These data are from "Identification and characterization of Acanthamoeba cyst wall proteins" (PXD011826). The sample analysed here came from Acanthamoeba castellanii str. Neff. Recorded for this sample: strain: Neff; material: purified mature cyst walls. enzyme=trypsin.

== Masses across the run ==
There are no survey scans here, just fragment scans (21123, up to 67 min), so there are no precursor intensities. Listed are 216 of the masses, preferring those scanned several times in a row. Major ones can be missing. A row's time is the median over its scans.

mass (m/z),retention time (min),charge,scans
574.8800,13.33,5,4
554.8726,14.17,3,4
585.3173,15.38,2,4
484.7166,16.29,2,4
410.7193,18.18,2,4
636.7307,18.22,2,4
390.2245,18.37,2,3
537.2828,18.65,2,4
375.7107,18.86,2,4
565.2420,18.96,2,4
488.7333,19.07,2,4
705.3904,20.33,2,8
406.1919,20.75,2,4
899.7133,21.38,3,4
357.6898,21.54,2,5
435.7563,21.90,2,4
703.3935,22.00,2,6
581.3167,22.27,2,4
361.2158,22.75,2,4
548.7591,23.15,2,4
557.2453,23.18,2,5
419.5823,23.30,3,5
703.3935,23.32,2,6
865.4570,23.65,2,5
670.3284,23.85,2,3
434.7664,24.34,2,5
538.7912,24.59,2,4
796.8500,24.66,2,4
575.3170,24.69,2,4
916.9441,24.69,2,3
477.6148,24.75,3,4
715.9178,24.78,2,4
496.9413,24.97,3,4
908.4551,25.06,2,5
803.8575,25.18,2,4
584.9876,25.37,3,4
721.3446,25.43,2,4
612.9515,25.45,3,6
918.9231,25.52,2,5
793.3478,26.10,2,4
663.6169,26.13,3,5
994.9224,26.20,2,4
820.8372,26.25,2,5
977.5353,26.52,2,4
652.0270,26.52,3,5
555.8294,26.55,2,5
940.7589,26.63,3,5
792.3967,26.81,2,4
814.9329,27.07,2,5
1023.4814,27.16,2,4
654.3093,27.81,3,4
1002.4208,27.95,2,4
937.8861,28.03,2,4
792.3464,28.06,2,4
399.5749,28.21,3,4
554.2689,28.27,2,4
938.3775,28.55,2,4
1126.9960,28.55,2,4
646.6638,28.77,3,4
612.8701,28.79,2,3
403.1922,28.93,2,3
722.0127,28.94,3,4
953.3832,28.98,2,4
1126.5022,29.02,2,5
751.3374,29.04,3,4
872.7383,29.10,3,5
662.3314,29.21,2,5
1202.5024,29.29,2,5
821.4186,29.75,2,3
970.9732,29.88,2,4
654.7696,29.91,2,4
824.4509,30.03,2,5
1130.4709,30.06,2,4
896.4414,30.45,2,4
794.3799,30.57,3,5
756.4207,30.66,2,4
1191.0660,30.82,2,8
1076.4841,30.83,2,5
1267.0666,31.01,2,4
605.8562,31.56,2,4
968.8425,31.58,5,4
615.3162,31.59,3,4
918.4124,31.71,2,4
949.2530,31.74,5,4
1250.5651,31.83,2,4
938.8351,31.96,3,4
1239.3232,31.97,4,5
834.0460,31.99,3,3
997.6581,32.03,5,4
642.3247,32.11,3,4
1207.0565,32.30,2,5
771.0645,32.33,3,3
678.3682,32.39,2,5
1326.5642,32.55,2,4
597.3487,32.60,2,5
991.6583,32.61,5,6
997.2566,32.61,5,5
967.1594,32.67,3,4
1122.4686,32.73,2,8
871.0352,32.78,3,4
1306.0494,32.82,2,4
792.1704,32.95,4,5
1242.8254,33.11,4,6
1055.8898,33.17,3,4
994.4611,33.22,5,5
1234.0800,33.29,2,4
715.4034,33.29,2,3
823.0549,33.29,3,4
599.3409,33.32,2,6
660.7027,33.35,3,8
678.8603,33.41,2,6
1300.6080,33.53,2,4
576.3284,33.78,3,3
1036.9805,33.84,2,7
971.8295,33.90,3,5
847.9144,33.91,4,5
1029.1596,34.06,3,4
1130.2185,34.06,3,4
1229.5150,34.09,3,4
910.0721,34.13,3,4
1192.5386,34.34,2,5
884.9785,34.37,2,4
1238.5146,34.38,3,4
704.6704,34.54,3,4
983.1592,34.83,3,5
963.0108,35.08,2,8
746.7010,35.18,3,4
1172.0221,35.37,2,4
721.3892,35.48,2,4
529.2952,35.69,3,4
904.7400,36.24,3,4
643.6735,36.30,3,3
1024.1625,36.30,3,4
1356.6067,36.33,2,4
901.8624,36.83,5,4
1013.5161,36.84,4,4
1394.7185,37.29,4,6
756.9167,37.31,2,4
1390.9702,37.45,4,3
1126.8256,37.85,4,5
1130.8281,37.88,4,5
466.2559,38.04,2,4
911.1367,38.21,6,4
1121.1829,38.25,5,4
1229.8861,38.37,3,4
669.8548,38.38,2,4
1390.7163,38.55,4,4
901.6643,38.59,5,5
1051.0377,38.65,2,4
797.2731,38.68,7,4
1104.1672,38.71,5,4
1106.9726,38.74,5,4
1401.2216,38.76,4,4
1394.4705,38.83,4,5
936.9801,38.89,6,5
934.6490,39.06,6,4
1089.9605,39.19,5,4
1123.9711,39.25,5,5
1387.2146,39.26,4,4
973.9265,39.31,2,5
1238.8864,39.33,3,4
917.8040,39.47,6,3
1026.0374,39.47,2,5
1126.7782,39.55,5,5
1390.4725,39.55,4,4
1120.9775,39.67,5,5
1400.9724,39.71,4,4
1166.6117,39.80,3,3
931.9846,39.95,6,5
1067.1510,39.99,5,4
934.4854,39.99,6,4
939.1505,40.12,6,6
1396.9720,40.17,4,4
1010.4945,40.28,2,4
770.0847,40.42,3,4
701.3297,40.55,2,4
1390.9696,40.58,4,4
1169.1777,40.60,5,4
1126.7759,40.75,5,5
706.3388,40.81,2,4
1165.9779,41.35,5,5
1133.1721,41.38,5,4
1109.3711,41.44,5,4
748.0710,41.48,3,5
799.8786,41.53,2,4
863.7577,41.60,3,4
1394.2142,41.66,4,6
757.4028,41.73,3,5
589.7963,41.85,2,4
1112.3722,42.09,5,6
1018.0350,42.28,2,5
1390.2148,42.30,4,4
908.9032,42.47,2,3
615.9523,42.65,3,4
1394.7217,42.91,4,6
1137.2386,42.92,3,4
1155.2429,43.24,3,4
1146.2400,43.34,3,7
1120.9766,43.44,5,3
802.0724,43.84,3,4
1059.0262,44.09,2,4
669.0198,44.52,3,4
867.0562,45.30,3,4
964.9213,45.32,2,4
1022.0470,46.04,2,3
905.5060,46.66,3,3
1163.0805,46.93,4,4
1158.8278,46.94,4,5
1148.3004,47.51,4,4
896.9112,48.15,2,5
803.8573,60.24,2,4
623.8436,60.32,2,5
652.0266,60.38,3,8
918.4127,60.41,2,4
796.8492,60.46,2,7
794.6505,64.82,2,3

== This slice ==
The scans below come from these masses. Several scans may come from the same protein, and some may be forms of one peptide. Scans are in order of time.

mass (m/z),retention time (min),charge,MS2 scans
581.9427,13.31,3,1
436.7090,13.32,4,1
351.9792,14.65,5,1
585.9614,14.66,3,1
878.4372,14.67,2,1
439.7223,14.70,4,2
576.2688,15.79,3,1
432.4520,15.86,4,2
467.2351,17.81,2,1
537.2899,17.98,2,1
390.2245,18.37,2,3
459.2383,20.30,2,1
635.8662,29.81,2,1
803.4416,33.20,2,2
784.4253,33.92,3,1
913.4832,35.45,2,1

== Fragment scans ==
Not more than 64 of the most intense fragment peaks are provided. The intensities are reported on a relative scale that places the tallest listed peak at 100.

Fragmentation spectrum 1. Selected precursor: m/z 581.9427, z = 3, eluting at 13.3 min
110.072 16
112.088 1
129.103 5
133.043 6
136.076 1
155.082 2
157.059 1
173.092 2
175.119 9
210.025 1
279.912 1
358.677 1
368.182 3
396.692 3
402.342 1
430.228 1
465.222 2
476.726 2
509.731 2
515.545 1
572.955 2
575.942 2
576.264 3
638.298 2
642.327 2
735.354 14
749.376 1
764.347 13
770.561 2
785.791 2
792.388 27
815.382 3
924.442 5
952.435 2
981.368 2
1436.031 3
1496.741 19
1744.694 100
Annotated peaks:
| m/z | ion |
|---|---|
| 175.119 | y1 +R |
| 638.298 | y4 +YHY |
| 735.354 | y5 +P |
| 368.182 | y5(2+) |
| 792.388 | y6 +G |
| 396.692 | y6(2+) |
| 465.222 | y7(2+) +H |
| 642.327 | y10(2+) +RPT |
| 1496.741 | y12 +NV |
| 815.382 | b7 |
| 952.435 | b8 +H |
| 476.726 | b8(2+) |
| 133.043 | a1 |
| 924.442 | a8 |
| 575.942 | prec-H2O(3+) |
| 576.264 | prec-NH3(3+) |
| 155.082 | int(GP) |
| 110.072 | Imm-H |
| 112.088 | Imm-R-NH3 |
| 136.076 | Imm-Y |
Match: C[+57.0215]SNVRPTHGPYHYR - 99%

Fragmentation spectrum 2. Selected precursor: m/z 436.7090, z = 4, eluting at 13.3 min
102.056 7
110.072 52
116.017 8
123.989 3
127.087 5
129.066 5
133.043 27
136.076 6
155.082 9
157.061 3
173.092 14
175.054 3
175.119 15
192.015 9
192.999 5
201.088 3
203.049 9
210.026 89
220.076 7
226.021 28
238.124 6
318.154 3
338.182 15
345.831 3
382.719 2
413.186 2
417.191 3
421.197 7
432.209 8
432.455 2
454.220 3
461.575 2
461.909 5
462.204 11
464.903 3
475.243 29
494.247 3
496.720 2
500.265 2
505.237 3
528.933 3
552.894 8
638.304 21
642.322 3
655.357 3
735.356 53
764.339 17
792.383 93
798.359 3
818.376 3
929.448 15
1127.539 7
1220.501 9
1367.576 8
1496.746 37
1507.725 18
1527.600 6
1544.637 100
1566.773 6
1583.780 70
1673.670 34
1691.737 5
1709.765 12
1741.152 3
Same neutral mass as scan 1, in a different charge state and at about the same time. Recurring here: that scan's y1, y4, y5, y6, y10(2+) and y12.
Annotated peaks:
| m/z | ion |
|---|---|
| 175.119 | y1 +R |
| 338.182 | y2 +Y |
| 475.243 | y3 +H |
| 238.124 | y3(2+) |
| 638.304 | y4 +Y |
| 735.356 | y5 +P |
| 792.383 | y6 +G |
| 929.448 | y7 +H |
| 1127.539 | y9 +PT |
| 642.322 | y10(2+) +R |
| 461.575 | y11(3+) +V |
| 1496.746 | y12 +N |
| 1583.780 | y13 +S |
| 318.154 | b8(3+) |
| 505.237 | b9(2+) +G |
| 1566.773 | y13-NH3 |
| 798.359 | b7-NH3 |
| 496.720 | b9-NH3(2+) |
| 133.043 | a1 |
| 220.076 | a2 |
| 432.209 | prec-H2O(4+) |
| 432.455 | prec-NH3(4+) |
| 127.087 | int(GP-CO) |
| 155.082 | int(GP) |
| 110.072 | Imm-H |
| 136.076 | Imm-Y |
Match: C[+57.0215]SNVRPTHGPYHYR - 99%

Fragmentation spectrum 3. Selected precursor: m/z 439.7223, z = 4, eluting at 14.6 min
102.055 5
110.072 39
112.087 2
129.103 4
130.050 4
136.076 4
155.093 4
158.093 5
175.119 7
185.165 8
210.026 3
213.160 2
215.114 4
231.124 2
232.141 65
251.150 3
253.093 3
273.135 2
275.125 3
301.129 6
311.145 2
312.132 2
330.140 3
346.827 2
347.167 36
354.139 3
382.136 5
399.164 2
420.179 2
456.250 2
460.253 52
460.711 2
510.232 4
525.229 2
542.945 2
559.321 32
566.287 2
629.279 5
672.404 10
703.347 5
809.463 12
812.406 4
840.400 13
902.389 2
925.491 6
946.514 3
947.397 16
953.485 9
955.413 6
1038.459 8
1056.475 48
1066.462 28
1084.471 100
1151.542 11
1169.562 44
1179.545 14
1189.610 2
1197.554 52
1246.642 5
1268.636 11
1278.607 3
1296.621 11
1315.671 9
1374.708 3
Annotated peaks:
| m/z | ion |
|---|---|
| 175.119 | y1 +R |
| 232.141 | y2 +G |
| 347.167 | y3 +D |
| 460.253 | y4 +I |
| 559.321 | y5 +V |
| 672.404 | y6 +L |
| 809.463 | y7 +H |
| 946.514 | y8 +H |
| 1246.642 | y10 +HY |
| 542.945 | y13(3+) +DHK |
| 130.050 | b1 +[+42.0106]-S |
| 382.136 | b3 +DH |
| 510.232 | b4 +K |
| 1084.471 | b8 |
| 1197.554 | b9 +L |
| 1296.621 | b10 +V |
| 158.093 | y1-NH3 |
| 215.114 | y2-NH3 |
| 330.140 | y3-NH3 |
| 629.279 | b5-H2O |
| 1066.462 | b8-H2O |
| 1179.545 | b9-H2O |
| 1278.607 | b10-H2O |
| 102.055 | a1 |
| 354.139 | a3 |
| 1056.475 | a8 |
| 1169.562 | a9 |
| 1268.636 | a10 |
| 185.165 | int(LV-CO) |
| 213.160 | int(LV) |
| 251.150 | int(HL) |
| 253.093 | int(DH) |
| 273.135 | int(HY-CO) |
| 275.125 | int(HH) |
| 301.129 | int(HY) |
| 566.287 | int(HKHY) |
| 110.072 | Imm-H |
| 112.087 | Imm-R-NH3 |
| 136.076 | Imm-Y |
Match: [+42.0106]-SDHKHYHHLVIDGR - 99%

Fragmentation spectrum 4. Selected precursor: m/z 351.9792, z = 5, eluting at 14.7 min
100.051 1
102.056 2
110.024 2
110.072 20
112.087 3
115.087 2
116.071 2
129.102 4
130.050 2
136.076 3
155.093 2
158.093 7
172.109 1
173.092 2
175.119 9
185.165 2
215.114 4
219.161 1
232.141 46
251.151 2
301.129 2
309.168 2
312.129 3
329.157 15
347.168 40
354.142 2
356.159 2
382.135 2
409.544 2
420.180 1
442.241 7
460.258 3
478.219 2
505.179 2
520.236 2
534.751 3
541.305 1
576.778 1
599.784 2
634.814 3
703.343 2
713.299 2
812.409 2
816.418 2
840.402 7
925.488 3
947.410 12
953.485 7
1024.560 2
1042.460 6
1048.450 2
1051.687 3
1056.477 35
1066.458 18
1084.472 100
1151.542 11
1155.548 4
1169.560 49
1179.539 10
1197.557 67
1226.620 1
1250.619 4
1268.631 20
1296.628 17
The same neutral mass as scan 3, at another charge and at about the same time. Shared peaks include that scan's b1, b3, b8, b9, b10, y1, y2 and y3.
Annotated peaks:
| m/z | ion |
|---|---|
| 175.119 | y1 +R |
| 232.141 | y2 +G |
| 347.168 | y3 +D |
| 130.050 | b1 +[+42.0106]-S |
| 382.135 | b3 +DH |
| 947.410 | b7 |
| 1084.472 | b8 +H |
| 1197.557 | b9 +L |
| 1296.628 | b10 +V |
| 158.093 | y1-NH3 |
| 215.114 | y2-NH3 |
| 329.157 | y3-H2O |
| 442.241 | y4-H2O |
| 541.305 | y5-H2O |
| 1066.458 | b8-H2O |
| 1179.539 | b9-H2O |
| 102.056 | a1 |
| 354.142 | a3 |
| 1056.477 | a8 |
| 1169.560 | a9 |
| 1268.631 | a10 |
| 251.151 | int(HL) |
| 301.129 | int(HY) |
| 110.072 | Imm-H |
| 112.087 | Imm-R-NH3 |
| 136.076 | Imm-Y |
Match: [+42.0106]-SDHKHYHHLVIDGR - 99%

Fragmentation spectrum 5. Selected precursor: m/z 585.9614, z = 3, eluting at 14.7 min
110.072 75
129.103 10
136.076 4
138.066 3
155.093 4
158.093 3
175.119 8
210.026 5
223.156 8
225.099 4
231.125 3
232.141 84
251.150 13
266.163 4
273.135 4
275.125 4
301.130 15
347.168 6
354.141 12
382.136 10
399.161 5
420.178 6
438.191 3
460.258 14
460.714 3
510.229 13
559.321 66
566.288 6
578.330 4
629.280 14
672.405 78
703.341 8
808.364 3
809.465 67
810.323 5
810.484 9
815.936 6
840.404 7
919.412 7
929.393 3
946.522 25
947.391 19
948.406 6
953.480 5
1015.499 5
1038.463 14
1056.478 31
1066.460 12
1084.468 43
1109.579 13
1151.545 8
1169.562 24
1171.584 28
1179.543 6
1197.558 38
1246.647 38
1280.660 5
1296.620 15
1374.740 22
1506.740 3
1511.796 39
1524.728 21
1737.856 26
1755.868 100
The same neutral mass as scan 3, in a different charge state and at about the same time. Recurring here: that scan's y2, y3, y4, y5, y6, y7, y8 and y10.
Annotated peaks:
| m/z | ion |
|---|---|
| 175.119 | y1 +R |
| 232.141 | y2 +G |
| 347.168 | y3 +D |
| 460.258 | y4 +I |
| 559.321 | y5 +V |
| 672.405 | y6 +L |
| 809.465 | y7 +H |
| 946.522 | y8 +H |
| 1109.579 | y9 +Y |
| 1246.647 | y10 +H |
| 1374.740 | y11 +K |
| 1511.796 | y12 +H |
| 382.136 | b3 +[+42.0106]-SDH |
| 510.229 | b4 +K |
| 1084.468 | b8 |
| 1197.558 | b9 +L |
| 1296.620 | b10 +V |
| 1524.728 | b12 +ID |
| 158.093 | y1-NH3 |
| 629.280 | b5-H2O |
| 929.393 | b7-H2O |
| 1066.460 | b8-H2O |
| 1179.543 | b9-H2O |
| 1506.740 | b12-H2O |
| 354.141 | a3 |
| 1056.478 | a8 |
| 1169.562 | a9 |
| 1755.868 | prec |
| 223.156 | int(HL-CO) |
| 251.150 | int(HL) |
| 266.163 | int(HK) |
| 273.135 | int(HY-CO) |
| 275.125 | int(HH) |
| 301.130 | int(HY) |
| 438.191 | int(HYH) |
| 566.288 | int(HKHY) |
| 110.072 | Imm-H |
| 136.076 | Imm-Y |
Match: [+42.0106]-SDHKHYHHLVIDGR - 99%

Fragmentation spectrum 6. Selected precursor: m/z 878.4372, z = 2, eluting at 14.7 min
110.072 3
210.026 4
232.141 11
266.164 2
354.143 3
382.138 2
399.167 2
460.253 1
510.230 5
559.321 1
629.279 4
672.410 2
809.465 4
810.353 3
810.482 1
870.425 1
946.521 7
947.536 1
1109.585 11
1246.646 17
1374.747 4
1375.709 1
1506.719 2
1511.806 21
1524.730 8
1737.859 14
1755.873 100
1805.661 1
The same neutral mass as scan 3, at another charge and at about the same time. Recurring here: scan 3's b4, y2, y4, y5, y6, y7, y8 and y10.
Annotated peaks:
| m/z | ion |
|---|---|
| 232.141 | y2 +GR |
| 460.253 | y4 +ID |
| 559.321 | y5 +V |
| 672.410 | y6 +L |
| 809.465 | y7 +H |
| 946.521 | y8 +H |
| 1109.585 | y9 +Y |
| 1246.646 | y10 +H |
| 1374.747 | y11 +K |
| 1511.806 | y12 +H |
| 382.138 | b3 +[+42.0106]-SDH |
| 510.230 | b4 +K |
| 810.353 | b6 +HY |
| 1524.730 | b12 |
| 629.279 | b5-H2O |
| 1506.719 | b12-H2O |
| 354.143 | a3 |
| 1755.873 | prec |
| 266.164 | int(HK) |
| 110.072 | Imm-H |
Match: [+42.0106]-SDHKHYHHLVIDGR - 99%

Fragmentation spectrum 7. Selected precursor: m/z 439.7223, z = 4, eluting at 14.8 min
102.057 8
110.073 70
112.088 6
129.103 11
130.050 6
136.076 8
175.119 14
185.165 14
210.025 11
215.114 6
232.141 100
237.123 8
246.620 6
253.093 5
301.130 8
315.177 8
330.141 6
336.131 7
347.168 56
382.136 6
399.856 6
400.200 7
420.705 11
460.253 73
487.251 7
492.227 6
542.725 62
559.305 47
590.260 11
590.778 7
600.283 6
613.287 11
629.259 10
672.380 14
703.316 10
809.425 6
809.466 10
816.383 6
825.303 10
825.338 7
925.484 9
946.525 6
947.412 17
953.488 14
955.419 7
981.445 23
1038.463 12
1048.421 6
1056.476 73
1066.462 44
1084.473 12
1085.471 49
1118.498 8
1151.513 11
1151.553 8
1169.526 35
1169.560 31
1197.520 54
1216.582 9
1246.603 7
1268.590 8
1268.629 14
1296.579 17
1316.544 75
The same precursor as scan 3 and at about the same time. Shared peaks include scan 3's b3, b8, y1, y2, y3, y4, y7 and y8.
Annotated peaks:
| m/z | ion |
|---|---|
| 175.119 | y1 +R |
| 232.141 | y2 +G |
| 347.168 | y3 +D |
| 460.253 | y4 +I |
| 809.466 | y7 +HLV |
| 946.525 | y8 +H |
| 130.050 | b1 +[+42.0106]-S |
| 382.136 | b3 +DH |
| 947.412 | b7 |
| 1084.473 | b8 +H |
| 399.856 | b9(3+) +L |
| 215.114 | y2-NH3 |
| 330.141 | y3-NH3 |
| 1066.462 | b8-H2O |
| 1056.476 | a8 |
| 110.073 | Imm-H |
| 112.088 | Imm-R-NH3 |
| 136.076 | Imm-Y |
Match: [+42.0106]-SDHKHYHHLVIDGR - 99%

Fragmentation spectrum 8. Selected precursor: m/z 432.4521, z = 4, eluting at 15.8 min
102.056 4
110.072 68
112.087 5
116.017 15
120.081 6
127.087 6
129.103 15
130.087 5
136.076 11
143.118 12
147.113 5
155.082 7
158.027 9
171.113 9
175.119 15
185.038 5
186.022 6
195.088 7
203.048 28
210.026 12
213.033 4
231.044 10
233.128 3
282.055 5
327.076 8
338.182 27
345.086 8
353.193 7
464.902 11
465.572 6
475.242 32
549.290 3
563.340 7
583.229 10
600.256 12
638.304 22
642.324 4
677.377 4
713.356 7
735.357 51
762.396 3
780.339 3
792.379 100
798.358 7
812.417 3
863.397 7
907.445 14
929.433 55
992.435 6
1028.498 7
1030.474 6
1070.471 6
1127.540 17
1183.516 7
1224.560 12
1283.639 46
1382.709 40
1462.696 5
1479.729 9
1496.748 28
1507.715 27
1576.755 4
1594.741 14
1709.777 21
Compared with scan 1, the neutral mass is about 17.03 Da lighter. Recurring here: scan 1's y1, y4, y5, y6, y10(2+) and y12. Shifted by that mass: that scan's b7 to 798.358.
Annotated peaks:
| m/z | ion |
|---|---|
| 175.119 | y1 +R |
| 338.182 | y2 +Y |
| 475.242 | y3 +H |
| 638.304 | y4 +Y |
| 735.357 | y5 +P |
| 792.379 | y6 +G |
| 929.433 | y7 +H |
| 1127.540 | y9 +PT |
| 1283.639 | y10 +R |
| 642.324 | y10(2+) |
| 1382.709 | y11 +V |
| 1496.748 | y12 +N |
| 231.044 | b2 +C[+39.9949]S |
| 345.086 | b3 +N |
| 600.256 | b5 +VR |
| 798.358 | b7 +PT |
| 992.435 | b9 +HG |
| 1479.729 | y12-NH3 |
| 213.033 | b2-H2O |
| 327.076 | b3-H2O |
| 583.229 | b5-NH3 |
| 780.339 | b7-H2O |
| 116.017 | a1 |
| 203.048 | a2 |
| 127.087 | int(GP-CO) |
| 155.082 | int(GP) |
| 195.088 | int(HG) |
| 110.072 | Imm-H |
| 112.087 | Imm-R-NH3 |
| 136.076 | Imm-Y |
Match: C[+39.9949]SNVRPTHGPYHYR - 75%

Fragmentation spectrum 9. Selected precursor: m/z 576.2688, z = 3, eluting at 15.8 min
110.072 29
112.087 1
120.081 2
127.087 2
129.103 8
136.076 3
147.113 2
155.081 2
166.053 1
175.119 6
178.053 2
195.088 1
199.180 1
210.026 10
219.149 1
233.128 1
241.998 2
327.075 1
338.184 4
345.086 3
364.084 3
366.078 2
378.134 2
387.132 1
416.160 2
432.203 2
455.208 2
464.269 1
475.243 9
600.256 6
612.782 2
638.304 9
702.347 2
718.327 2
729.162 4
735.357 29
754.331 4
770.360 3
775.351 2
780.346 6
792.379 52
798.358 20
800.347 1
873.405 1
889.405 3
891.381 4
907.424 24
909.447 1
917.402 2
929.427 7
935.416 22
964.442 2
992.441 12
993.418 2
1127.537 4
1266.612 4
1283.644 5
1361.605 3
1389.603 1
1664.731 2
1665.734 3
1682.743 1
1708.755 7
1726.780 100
Against scan 1, this peptide measures about 17.02 Da lighter. Recurring here: that scan's y1, y4, y5 and y6. Shifted by that mass: that scan's b7 to 798.358, b8 to 935.416.
Annotated peaks:
| m/z | ion |
|---|---|
| 175.119 | y1 +R |
| 338.184 | y2 +Y |
| 475.243 | y3 +H |
| 638.304 | y4 +Y |
| 735.357 | y5 +P |
| 792.379 | y6 +G |
| 929.427 | y7 +H |
| 1127.537 | y9 +PT |
| 1283.644 | y10 +R |
| 345.086 | b3 +C[+39.9949]SN |
| 600.256 | b5 +VR |
| 798.358 | b7 +PT |
| 935.416 | b8 +H |
| 992.441 | b9 +G |
| 1389.603 | b12 +PYH |
| 718.327 | y5-NH3 |
| 775.351 | y6-NH3 |
| 1266.612 | y10-NH3 |
| 327.075 | b3-H2O |
| 780.346 | b7-H2O |
| 917.402 | b8-H2O |
| 770.360 | a7 |
| 907.424 | a8 |
| 964.442 | a9 |
| 1726.780 | prec |
| 127.087 | int(GP-CO) |
| 155.081 | int(GP) |
| 195.088 | int(HG) |
| 110.072 | Imm-H |
| 112.087 | Imm-R-NH3 |
| 136.076 | Imm-Y |
Match: C[+39.9949]SNVRPTHGPYHYR - 70%

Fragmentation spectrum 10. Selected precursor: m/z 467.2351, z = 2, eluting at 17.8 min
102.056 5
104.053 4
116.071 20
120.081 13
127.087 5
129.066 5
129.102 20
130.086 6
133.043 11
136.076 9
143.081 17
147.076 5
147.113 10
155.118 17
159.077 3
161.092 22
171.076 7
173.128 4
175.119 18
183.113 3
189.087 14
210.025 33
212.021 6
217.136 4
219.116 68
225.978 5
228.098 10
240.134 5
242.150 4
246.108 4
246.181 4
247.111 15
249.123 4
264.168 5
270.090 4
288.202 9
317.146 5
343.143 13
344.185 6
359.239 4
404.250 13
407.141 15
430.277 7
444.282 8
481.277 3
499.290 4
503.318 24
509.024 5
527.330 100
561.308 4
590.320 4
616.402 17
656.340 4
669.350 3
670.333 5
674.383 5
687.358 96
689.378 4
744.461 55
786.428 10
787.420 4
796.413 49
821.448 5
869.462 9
Annotated peaks:
| m/z | ion |
|---|---|
| 175.119 | y1 +R |
| 288.202 | y2 +L |
| 359.239 | y3 +A |
| 430.277 | y4 +A |
| 527.330 | y5 +P |
| 264.168 | y5(2+) |
| 687.358 | y6 +C[+57.0215] |
| 344.185 | y6(2+) |
| 786.428 | y7 +V |
| 247.111 | b2 +M[+15.9949]V |
| 407.141 | b3 +C[+57.0215] |
| 670.333 | y6-NH3 |
| 183.113 | b2-CH4SO |
| 343.143 | b3-CH4SO |
| 219.116 | a2 |
| 143.081 | int(AA) |
| 240.134 | int(PAA) |
| 104.053 | Imm-M |
| 133.043 | Imm-C(cam) |
Match: M[+15.9949]VC[+57.0215]PAALR - 99%

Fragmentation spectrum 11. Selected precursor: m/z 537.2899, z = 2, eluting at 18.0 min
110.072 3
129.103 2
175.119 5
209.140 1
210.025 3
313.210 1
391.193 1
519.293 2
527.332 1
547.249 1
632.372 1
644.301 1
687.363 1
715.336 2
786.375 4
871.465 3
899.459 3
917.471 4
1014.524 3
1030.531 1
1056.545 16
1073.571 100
Relative to scan 10, the neutral mass is about 140.11 Da heavier. The peaks in common include that scan's y1, y5 and y6. Moved by the same mass: that scan's b3 to 547.249 (b4 here).
Annotated peaks:
| m/z | ion |
|---|---|
| 175.119 | y1 +R |
| 527.332 | y5 |
| 687.363 | y6 +C[+57.0215] |
| 917.471 | y8 +MV |
| 547.249 | b4 |
| 644.301 | b5 +P |
| 715.336 | b6 +A |
| 786.375 | b7 +A |
| 899.459 | b8 +L |
| 871.465 | a8 |
| 1073.571 | prec |
Match: RMVC[+57.0215]PAALR - 90%

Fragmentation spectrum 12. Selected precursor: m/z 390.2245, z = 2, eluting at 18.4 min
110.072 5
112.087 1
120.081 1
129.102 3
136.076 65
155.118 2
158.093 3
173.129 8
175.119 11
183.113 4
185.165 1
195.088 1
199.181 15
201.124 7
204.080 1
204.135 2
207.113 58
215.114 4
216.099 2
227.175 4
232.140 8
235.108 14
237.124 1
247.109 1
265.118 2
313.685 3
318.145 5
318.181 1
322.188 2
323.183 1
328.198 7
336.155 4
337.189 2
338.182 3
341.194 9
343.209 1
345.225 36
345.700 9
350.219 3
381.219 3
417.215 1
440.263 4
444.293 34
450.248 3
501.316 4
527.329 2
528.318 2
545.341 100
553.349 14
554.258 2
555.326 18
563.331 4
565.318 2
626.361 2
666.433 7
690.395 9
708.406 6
Annotated peaks:
| m/z | ion |
|---|---|
| 175.119 | y1 +R |
| 232.140 | y2 +G |
| 345.225 | y3 +I |
| 444.293 | y4 +V |
| 545.341 | y5 +T |
| 708.406 | y6 +Y |
| 235.108 | b2 +AY |
| 336.155 | b3 +T |
| 158.093 | y1-NH3 |
| 215.114 | y2-NH3 |
| 328.198 | y3-NH3 |
| 527.329 | y5-H2O |
| 528.318 | y5-NH3 |
| 690.395 | y6-H2O |
| 345.700 | y6-H2O(2+) |
| 318.145 | b3-H2O |
| 417.215 | b4-H2O |
| 207.113 | a2 |
| 381.219 | prec-H2O(2+) |
| 173.129 | int(TV-CO) |
| 183.113 | int(TV-H2O) |
| 201.124 | int(TV) |
| 237.124 | int(YT-CO) |
| 247.109 | int(YT-H2O) |
| 265.118 | int(YT) |
| 112.087 | Imm-R-NH3 |
| 136.076 | Imm-Y |
Match: AYTVIGR - 99%

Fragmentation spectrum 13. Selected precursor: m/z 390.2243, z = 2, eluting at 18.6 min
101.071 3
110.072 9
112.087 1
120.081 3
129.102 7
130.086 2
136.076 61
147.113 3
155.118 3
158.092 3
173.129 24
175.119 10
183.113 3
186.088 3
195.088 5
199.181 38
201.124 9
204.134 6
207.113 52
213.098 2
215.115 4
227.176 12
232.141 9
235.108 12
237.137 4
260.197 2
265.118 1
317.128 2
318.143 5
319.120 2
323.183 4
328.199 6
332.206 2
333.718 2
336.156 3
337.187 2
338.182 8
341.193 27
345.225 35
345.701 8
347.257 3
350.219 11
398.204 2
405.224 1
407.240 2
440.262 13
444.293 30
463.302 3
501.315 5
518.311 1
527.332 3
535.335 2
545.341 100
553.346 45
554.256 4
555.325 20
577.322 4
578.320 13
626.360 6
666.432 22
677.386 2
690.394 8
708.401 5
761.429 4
Same precursor as scan 12 and at about the same time. Shared peaks include that scan's b2, b3, y1, y2, y3, y4, y5 and y6.
Annotated peaks:
| m/z | ion |
|---|---|
| 175.119 | y1 +R |
| 232.141 | y2 +G |
| 345.225 | y3 +I |
| 444.293 | y4 +V |
| 545.341 | y5 +T |
| 708.401 | y6 +Y |
| 235.108 | b2 +AY |
| 336.156 | b3 +T |
| 158.092 | y1-NH3 |
| 215.115 | y2-NH3 |
| 328.199 | y3-NH3 |
| 527.332 | y5-H2O |
| 690.394 | y6-H2O |
| 345.701 | y6-H2O(2+) |
| 318.143 | b3-H2O |
| 207.113 | a2 |
| 173.129 | int(TV-CO) |
| 183.113 | int(TV-H2O) |
| 201.124 | int(TV) |
| 265.118 | int(YT) |
| 112.087 | Imm-R-NH3 |
| 136.076 | Imm-Y |
Match: AYTVIGR - 99%

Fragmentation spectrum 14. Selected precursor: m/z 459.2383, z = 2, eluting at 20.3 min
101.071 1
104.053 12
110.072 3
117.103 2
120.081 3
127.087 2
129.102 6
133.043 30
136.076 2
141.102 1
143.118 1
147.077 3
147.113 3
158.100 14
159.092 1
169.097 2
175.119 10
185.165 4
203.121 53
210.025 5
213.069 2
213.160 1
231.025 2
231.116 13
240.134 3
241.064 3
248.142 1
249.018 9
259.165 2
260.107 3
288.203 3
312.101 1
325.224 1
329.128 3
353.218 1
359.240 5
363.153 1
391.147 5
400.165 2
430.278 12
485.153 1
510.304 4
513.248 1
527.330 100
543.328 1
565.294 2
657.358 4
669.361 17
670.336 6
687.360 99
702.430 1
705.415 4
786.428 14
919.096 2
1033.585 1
Compared with scan 10, this peptide measures about 15.99 Da lighter. Recurring here: that scan's y1, y2, y3, y4, y5, y6 and y7. Shifted by that mass: scan 10's b2 to 231.116, b3 to 391.147.
Annotated peaks:
| m/z | ion |
|---|---|
| 175.119 | y1 +R |
| 288.203 | y2 +L |
| 359.240 | y3 +A |
| 430.278 | y4 +A |
| 527.330 | y5 +P |
| 687.360 | y6 +C[+57.0215] |
| 786.428 | y7 +V |
| 231.116 | b2 +MV |
| 391.147 | b3 +C[+57.0215] |
| 510.304 | y5-NH3 |
| 670.336 | y6-NH3 |
| 203.121 | a2 |
| 363.153 | a3 |
| 141.102 | int(PA-CO) |
| 169.097 | int(PA) |
| 240.134 | int(PAA) |
| 260.107 | int(VC[+57.0215]) |
| 329.128 | int(C[+57.0215]PA) |
| 353.218 | int(PAAL) |
| 400.165 | int(C[+57.0215]PAA) |
| 104.053 | Imm-M |
| 133.043 | Imm-C(cam) |
Match: MVC[+57.0215]PAALR - 99%

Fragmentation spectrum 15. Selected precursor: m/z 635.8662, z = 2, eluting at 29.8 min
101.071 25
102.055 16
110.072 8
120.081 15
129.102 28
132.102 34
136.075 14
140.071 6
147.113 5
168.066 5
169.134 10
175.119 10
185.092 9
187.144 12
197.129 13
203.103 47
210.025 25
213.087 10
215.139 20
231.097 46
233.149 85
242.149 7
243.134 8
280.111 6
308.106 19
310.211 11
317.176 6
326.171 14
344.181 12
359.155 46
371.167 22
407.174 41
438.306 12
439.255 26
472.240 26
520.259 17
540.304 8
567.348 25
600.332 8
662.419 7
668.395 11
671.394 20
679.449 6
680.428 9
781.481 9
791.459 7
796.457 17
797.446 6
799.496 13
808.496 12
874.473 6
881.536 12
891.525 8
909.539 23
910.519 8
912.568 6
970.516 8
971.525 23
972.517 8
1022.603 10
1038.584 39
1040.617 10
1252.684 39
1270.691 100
Annotated peaks:
| m/z | ion |
|---|---|
| 132.102 | y1 +L |
| 233.149 | y2 +T |
| 671.394 | y6 |
| 799.496 | y7 +K |
| 912.568 | y8 +L |
| 1040.617 | y9 +Q |
| 231.097 | b2 +TE |
| 359.155 | b3 +Q |
| 472.240 | b4 +L |
| 600.332 | b5 +K |
| 796.457 | b7 +PV |
| 909.539 | b8 +L |
| 1038.584 | b9 +E |
| 215.139 | y2-H2O |
| 344.181 | y3-H2O |
| 781.481 | y7-H2O |
| 213.087 | b2-H2O |
| 891.525 | b8-H2O |
| 203.103 | a2 |
| 169.134 | int(PV-CO) |
| 197.129 | int(PV) |
| 242.149 | int(QL) |
| 243.134 | int(LE) |
| 310.211 | int(PVL) |
| 438.306 | int(LKPV) |
| 439.255 | int(PVLE) |
| 540.304 | int(PVLET) |
| 101.071 | Imm-Q |
| 102.055 | Imm-E |
Match: TEQLKPVLETL - 99%

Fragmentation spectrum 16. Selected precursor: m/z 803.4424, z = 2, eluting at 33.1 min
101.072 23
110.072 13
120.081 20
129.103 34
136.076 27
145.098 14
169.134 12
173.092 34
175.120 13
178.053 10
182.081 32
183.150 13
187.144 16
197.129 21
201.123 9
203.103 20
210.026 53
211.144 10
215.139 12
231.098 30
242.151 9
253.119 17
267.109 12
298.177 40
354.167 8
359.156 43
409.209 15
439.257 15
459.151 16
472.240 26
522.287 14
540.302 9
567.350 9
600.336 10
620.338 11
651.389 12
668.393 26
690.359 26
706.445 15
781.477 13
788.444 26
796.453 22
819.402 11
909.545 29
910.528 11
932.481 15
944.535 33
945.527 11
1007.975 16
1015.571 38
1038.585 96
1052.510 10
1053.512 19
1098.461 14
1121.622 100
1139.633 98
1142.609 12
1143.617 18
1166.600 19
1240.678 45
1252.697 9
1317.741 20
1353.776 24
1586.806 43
Against scan 15, this peptide measures about 335.15 Da heavier. Recurring here: scan 15's b2, b3, b4, b5, b7, b8 and b9.
Annotated peaks:
| m/z | ion |
|---|---|
| 182.081 | y1 +Y |
| 253.119 | y2 +A |
| 354.167 | y3 +T |
| 231.098 | b2 +TE |
| 359.156 | b3 +Q |
| 472.240 | b4 +L |
| 600.336 | b5 +K |
| 796.453 | b7 +PV |
| 909.545 | b8 +L |
| 1038.585 | b9 +E |
| 1139.633 | b10 +T |
| 1353.776 | b12 +LT |
| 1121.622 | b10-H2O |
| 203.103 | a2 |
| 439.257 | int(PVLE) |
| 540.302 | int(PVLET) |
| 101.072 | Imm-Q |
| 136.076 | Imm-Y |
Match: TEQLKPVLETLTAY - 99%

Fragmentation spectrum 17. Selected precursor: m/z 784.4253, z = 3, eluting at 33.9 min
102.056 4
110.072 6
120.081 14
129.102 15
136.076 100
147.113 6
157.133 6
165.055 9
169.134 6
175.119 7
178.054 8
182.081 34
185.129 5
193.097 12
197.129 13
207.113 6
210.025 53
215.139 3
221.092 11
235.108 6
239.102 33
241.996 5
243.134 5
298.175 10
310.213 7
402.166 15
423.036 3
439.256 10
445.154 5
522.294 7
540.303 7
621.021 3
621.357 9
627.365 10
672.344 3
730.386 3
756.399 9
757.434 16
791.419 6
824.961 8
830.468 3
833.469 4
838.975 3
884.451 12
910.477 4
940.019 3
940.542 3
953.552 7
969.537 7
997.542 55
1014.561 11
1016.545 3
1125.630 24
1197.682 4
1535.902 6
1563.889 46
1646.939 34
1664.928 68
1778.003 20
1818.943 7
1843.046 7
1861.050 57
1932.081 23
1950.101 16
Annotated peaks:
| m/z | ion |
|---|---|
| 182.081 | y1 +Y |
| 239.102 | y2 +G |
| 402.166 | y3 +Y |
| 185.129 | b2 +AL |
| 627.365 | b6 |
| 756.399 | b7 +E |
| 884.451 | b8 +Q |
| 997.542 | b9 +L |
| 1125.630 | b10 +K |
| 1563.889 | b14 |
| 1664.928 | b15 +T |
| 1778.003 | b16 +L |
| 940.019 | b17(2+) +T |
| 1950.101 | b18 +A |
| 221.092 | y2-H2O |
| 1646.939 | b15-H2O |
| 1861.050 | b17-H2O |
| 1932.081 | b18-H2O |
| 157.133 | a2 |
| 169.134 | int(PV-CO) |
| 197.129 | int(PV) |
| 207.113 | int(AY-CO) |
| 215.139 | int(TL) |
| 235.108 | int(AY) |
| 243.134 | int(LE) |
| 310.213 | int(PVL) |
| 439.256 | int(PVLE) |
| 540.303 | int(PVLET) |
| 102.056 | Imm-E |
| 136.076 | Imm-Y |
Match: ALANRTEQLKPVLETLTAYGY - 99%

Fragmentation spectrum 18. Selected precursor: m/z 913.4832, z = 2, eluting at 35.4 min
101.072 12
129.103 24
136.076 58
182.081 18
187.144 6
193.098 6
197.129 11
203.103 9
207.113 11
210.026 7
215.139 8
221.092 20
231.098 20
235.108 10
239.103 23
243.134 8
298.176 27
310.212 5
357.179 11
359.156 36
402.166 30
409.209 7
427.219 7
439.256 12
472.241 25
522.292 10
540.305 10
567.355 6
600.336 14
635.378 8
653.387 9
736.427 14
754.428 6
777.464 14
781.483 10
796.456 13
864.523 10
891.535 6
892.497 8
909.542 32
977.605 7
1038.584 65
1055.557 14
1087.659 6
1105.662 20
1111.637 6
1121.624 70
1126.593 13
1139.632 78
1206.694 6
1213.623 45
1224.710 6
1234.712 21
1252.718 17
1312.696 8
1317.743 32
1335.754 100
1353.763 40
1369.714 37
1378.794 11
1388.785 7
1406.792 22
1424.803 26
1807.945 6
Against scan 16, this peptide measures about 220.08 Da heavier. The peaks in common include that scan's b4, b5, b7, b8, b9, b10, b12 and y1.
Annotated peaks:
| m/z | ion |
|---|---|
| 182.081 | y1 +Y |
| 239.103 | y2 +G |
| 402.166 | y3 +Y |
| 231.098 | b2 +TE |
| 359.156 | b3 +Q |
| 472.241 | b4 +L |
| 600.336 | b5 +K |
| 796.456 | b7 +PV |
| 909.542 | b8 +L |
| 1038.584 | b9 +E |
| 1139.632 | b10 +T |
| 1252.718 | b11 +L |
| 1353.763 | b12 +T |
| 1424.803 | b13 +A |
| 221.092 | y2-H2O |
| 891.535 | b8-H2O |
| 1121.624 | b10-H2O |
| 1234.712 | b11-H2O |
| 1335.754 | b12-H2O |
| 1406.792 | b13-H2O |
| 203.103 | a2 |
| 1111.637 | a10 |
| 187.144 | int(TL-CO) |
| 197.129 | int(PV) |
| 207.113 | int(AY-CO) |
| 215.139 | int(TL) |
| 235.108 | int(AY) |
| 243.134 | int(LE) |
| 310.212 | int(PVL) |
| 439.256 | int(PVLE) |
| 540.305 | int(PVLET) |
| 653.387 | int(PVLETL) |
| 101.072 | Imm-Q |
| 136.076 | Imm-Y |
Match: TEQLKPVLETLTAYGY - 99%

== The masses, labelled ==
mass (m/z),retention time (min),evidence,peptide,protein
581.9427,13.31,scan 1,C[+57.0215]SNVRPTHGPYHYR,"Ribosomal protein L13, putative (L8HCV0)"
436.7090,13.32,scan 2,C[+57.0215]SNVRPTHGPYHYR,"Ribosomal protein L13, putative (L8HCV0)"
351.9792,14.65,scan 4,[+42.0106]-SDHKHYHHLVIDGR,"Ribosomal protein L13, putative (L8HCV0)"
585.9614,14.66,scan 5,[+42.0106]-SDHKHYHHLVIDGR,"Ribosomal protein L13, putative (L8HCV0)"
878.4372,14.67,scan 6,[+42.0106]-SDHKHYHHLVIDGR,"Ribosomal protein L13, putative (L8HCV0)"
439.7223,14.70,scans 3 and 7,[+42.0106]-SDHKHYHHLVIDGR,"Ribosomal protein L13, putative (L8HCV0)"
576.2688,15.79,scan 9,C[+39.9949]SNVRPTHGPYHYR (uncertain),"Ribosomal protein L13, putative (L8HCV0), if the peptide is right"
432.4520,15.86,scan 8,C[+39.9949]SNVRPTHGPYHYR (uncertain),"Ribosomal protein L13, putative (L8HCV0), if the peptide is right"
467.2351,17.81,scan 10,M[+15.9949]VC[+57.0215]PAALR,"Ribosomal protein L13, putative (L8HCV0)"
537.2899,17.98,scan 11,RMVC[+57.0215]PAALR,"Ribosomal protein L13, putative (L8HCV0)"
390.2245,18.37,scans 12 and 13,AYTVIGR,"Ribosomal protein L13, putative (L8HCV0)"
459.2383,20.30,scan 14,MVC[+57.0215]PAALR,"Ribosomal protein L13, putative (L8HCV0)"
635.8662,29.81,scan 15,TEQLKPVLETL,"Ribosomal protein L13, putative (L8HCV0)"
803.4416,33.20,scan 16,TEQLKPVLETLTAY,"Ribosomal protein L13, putative (L8HCV0)"
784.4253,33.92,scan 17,ALANRTEQLKPVLETLTAYGY,"Ribosomal protein L13, putative (L8HCV0)"
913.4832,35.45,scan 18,TEQLKPVLETLTAYGY,"Ribosomal protein L13, putative (L8HCV0)"

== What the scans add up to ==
- Scans 1, 2, 3, 4, 5, 6, 7, 10, 11, 12, 13, 14, 15, 16, 17 and 18: 9 peptides of Ribosomal protein L13, putative (ACA1_315760, L8HCV0). These scans cover residues 2-15, 64-77, 120-128, 137-143 and 184-204 of its 204 residues. Scans 8 and 9 may belong here too.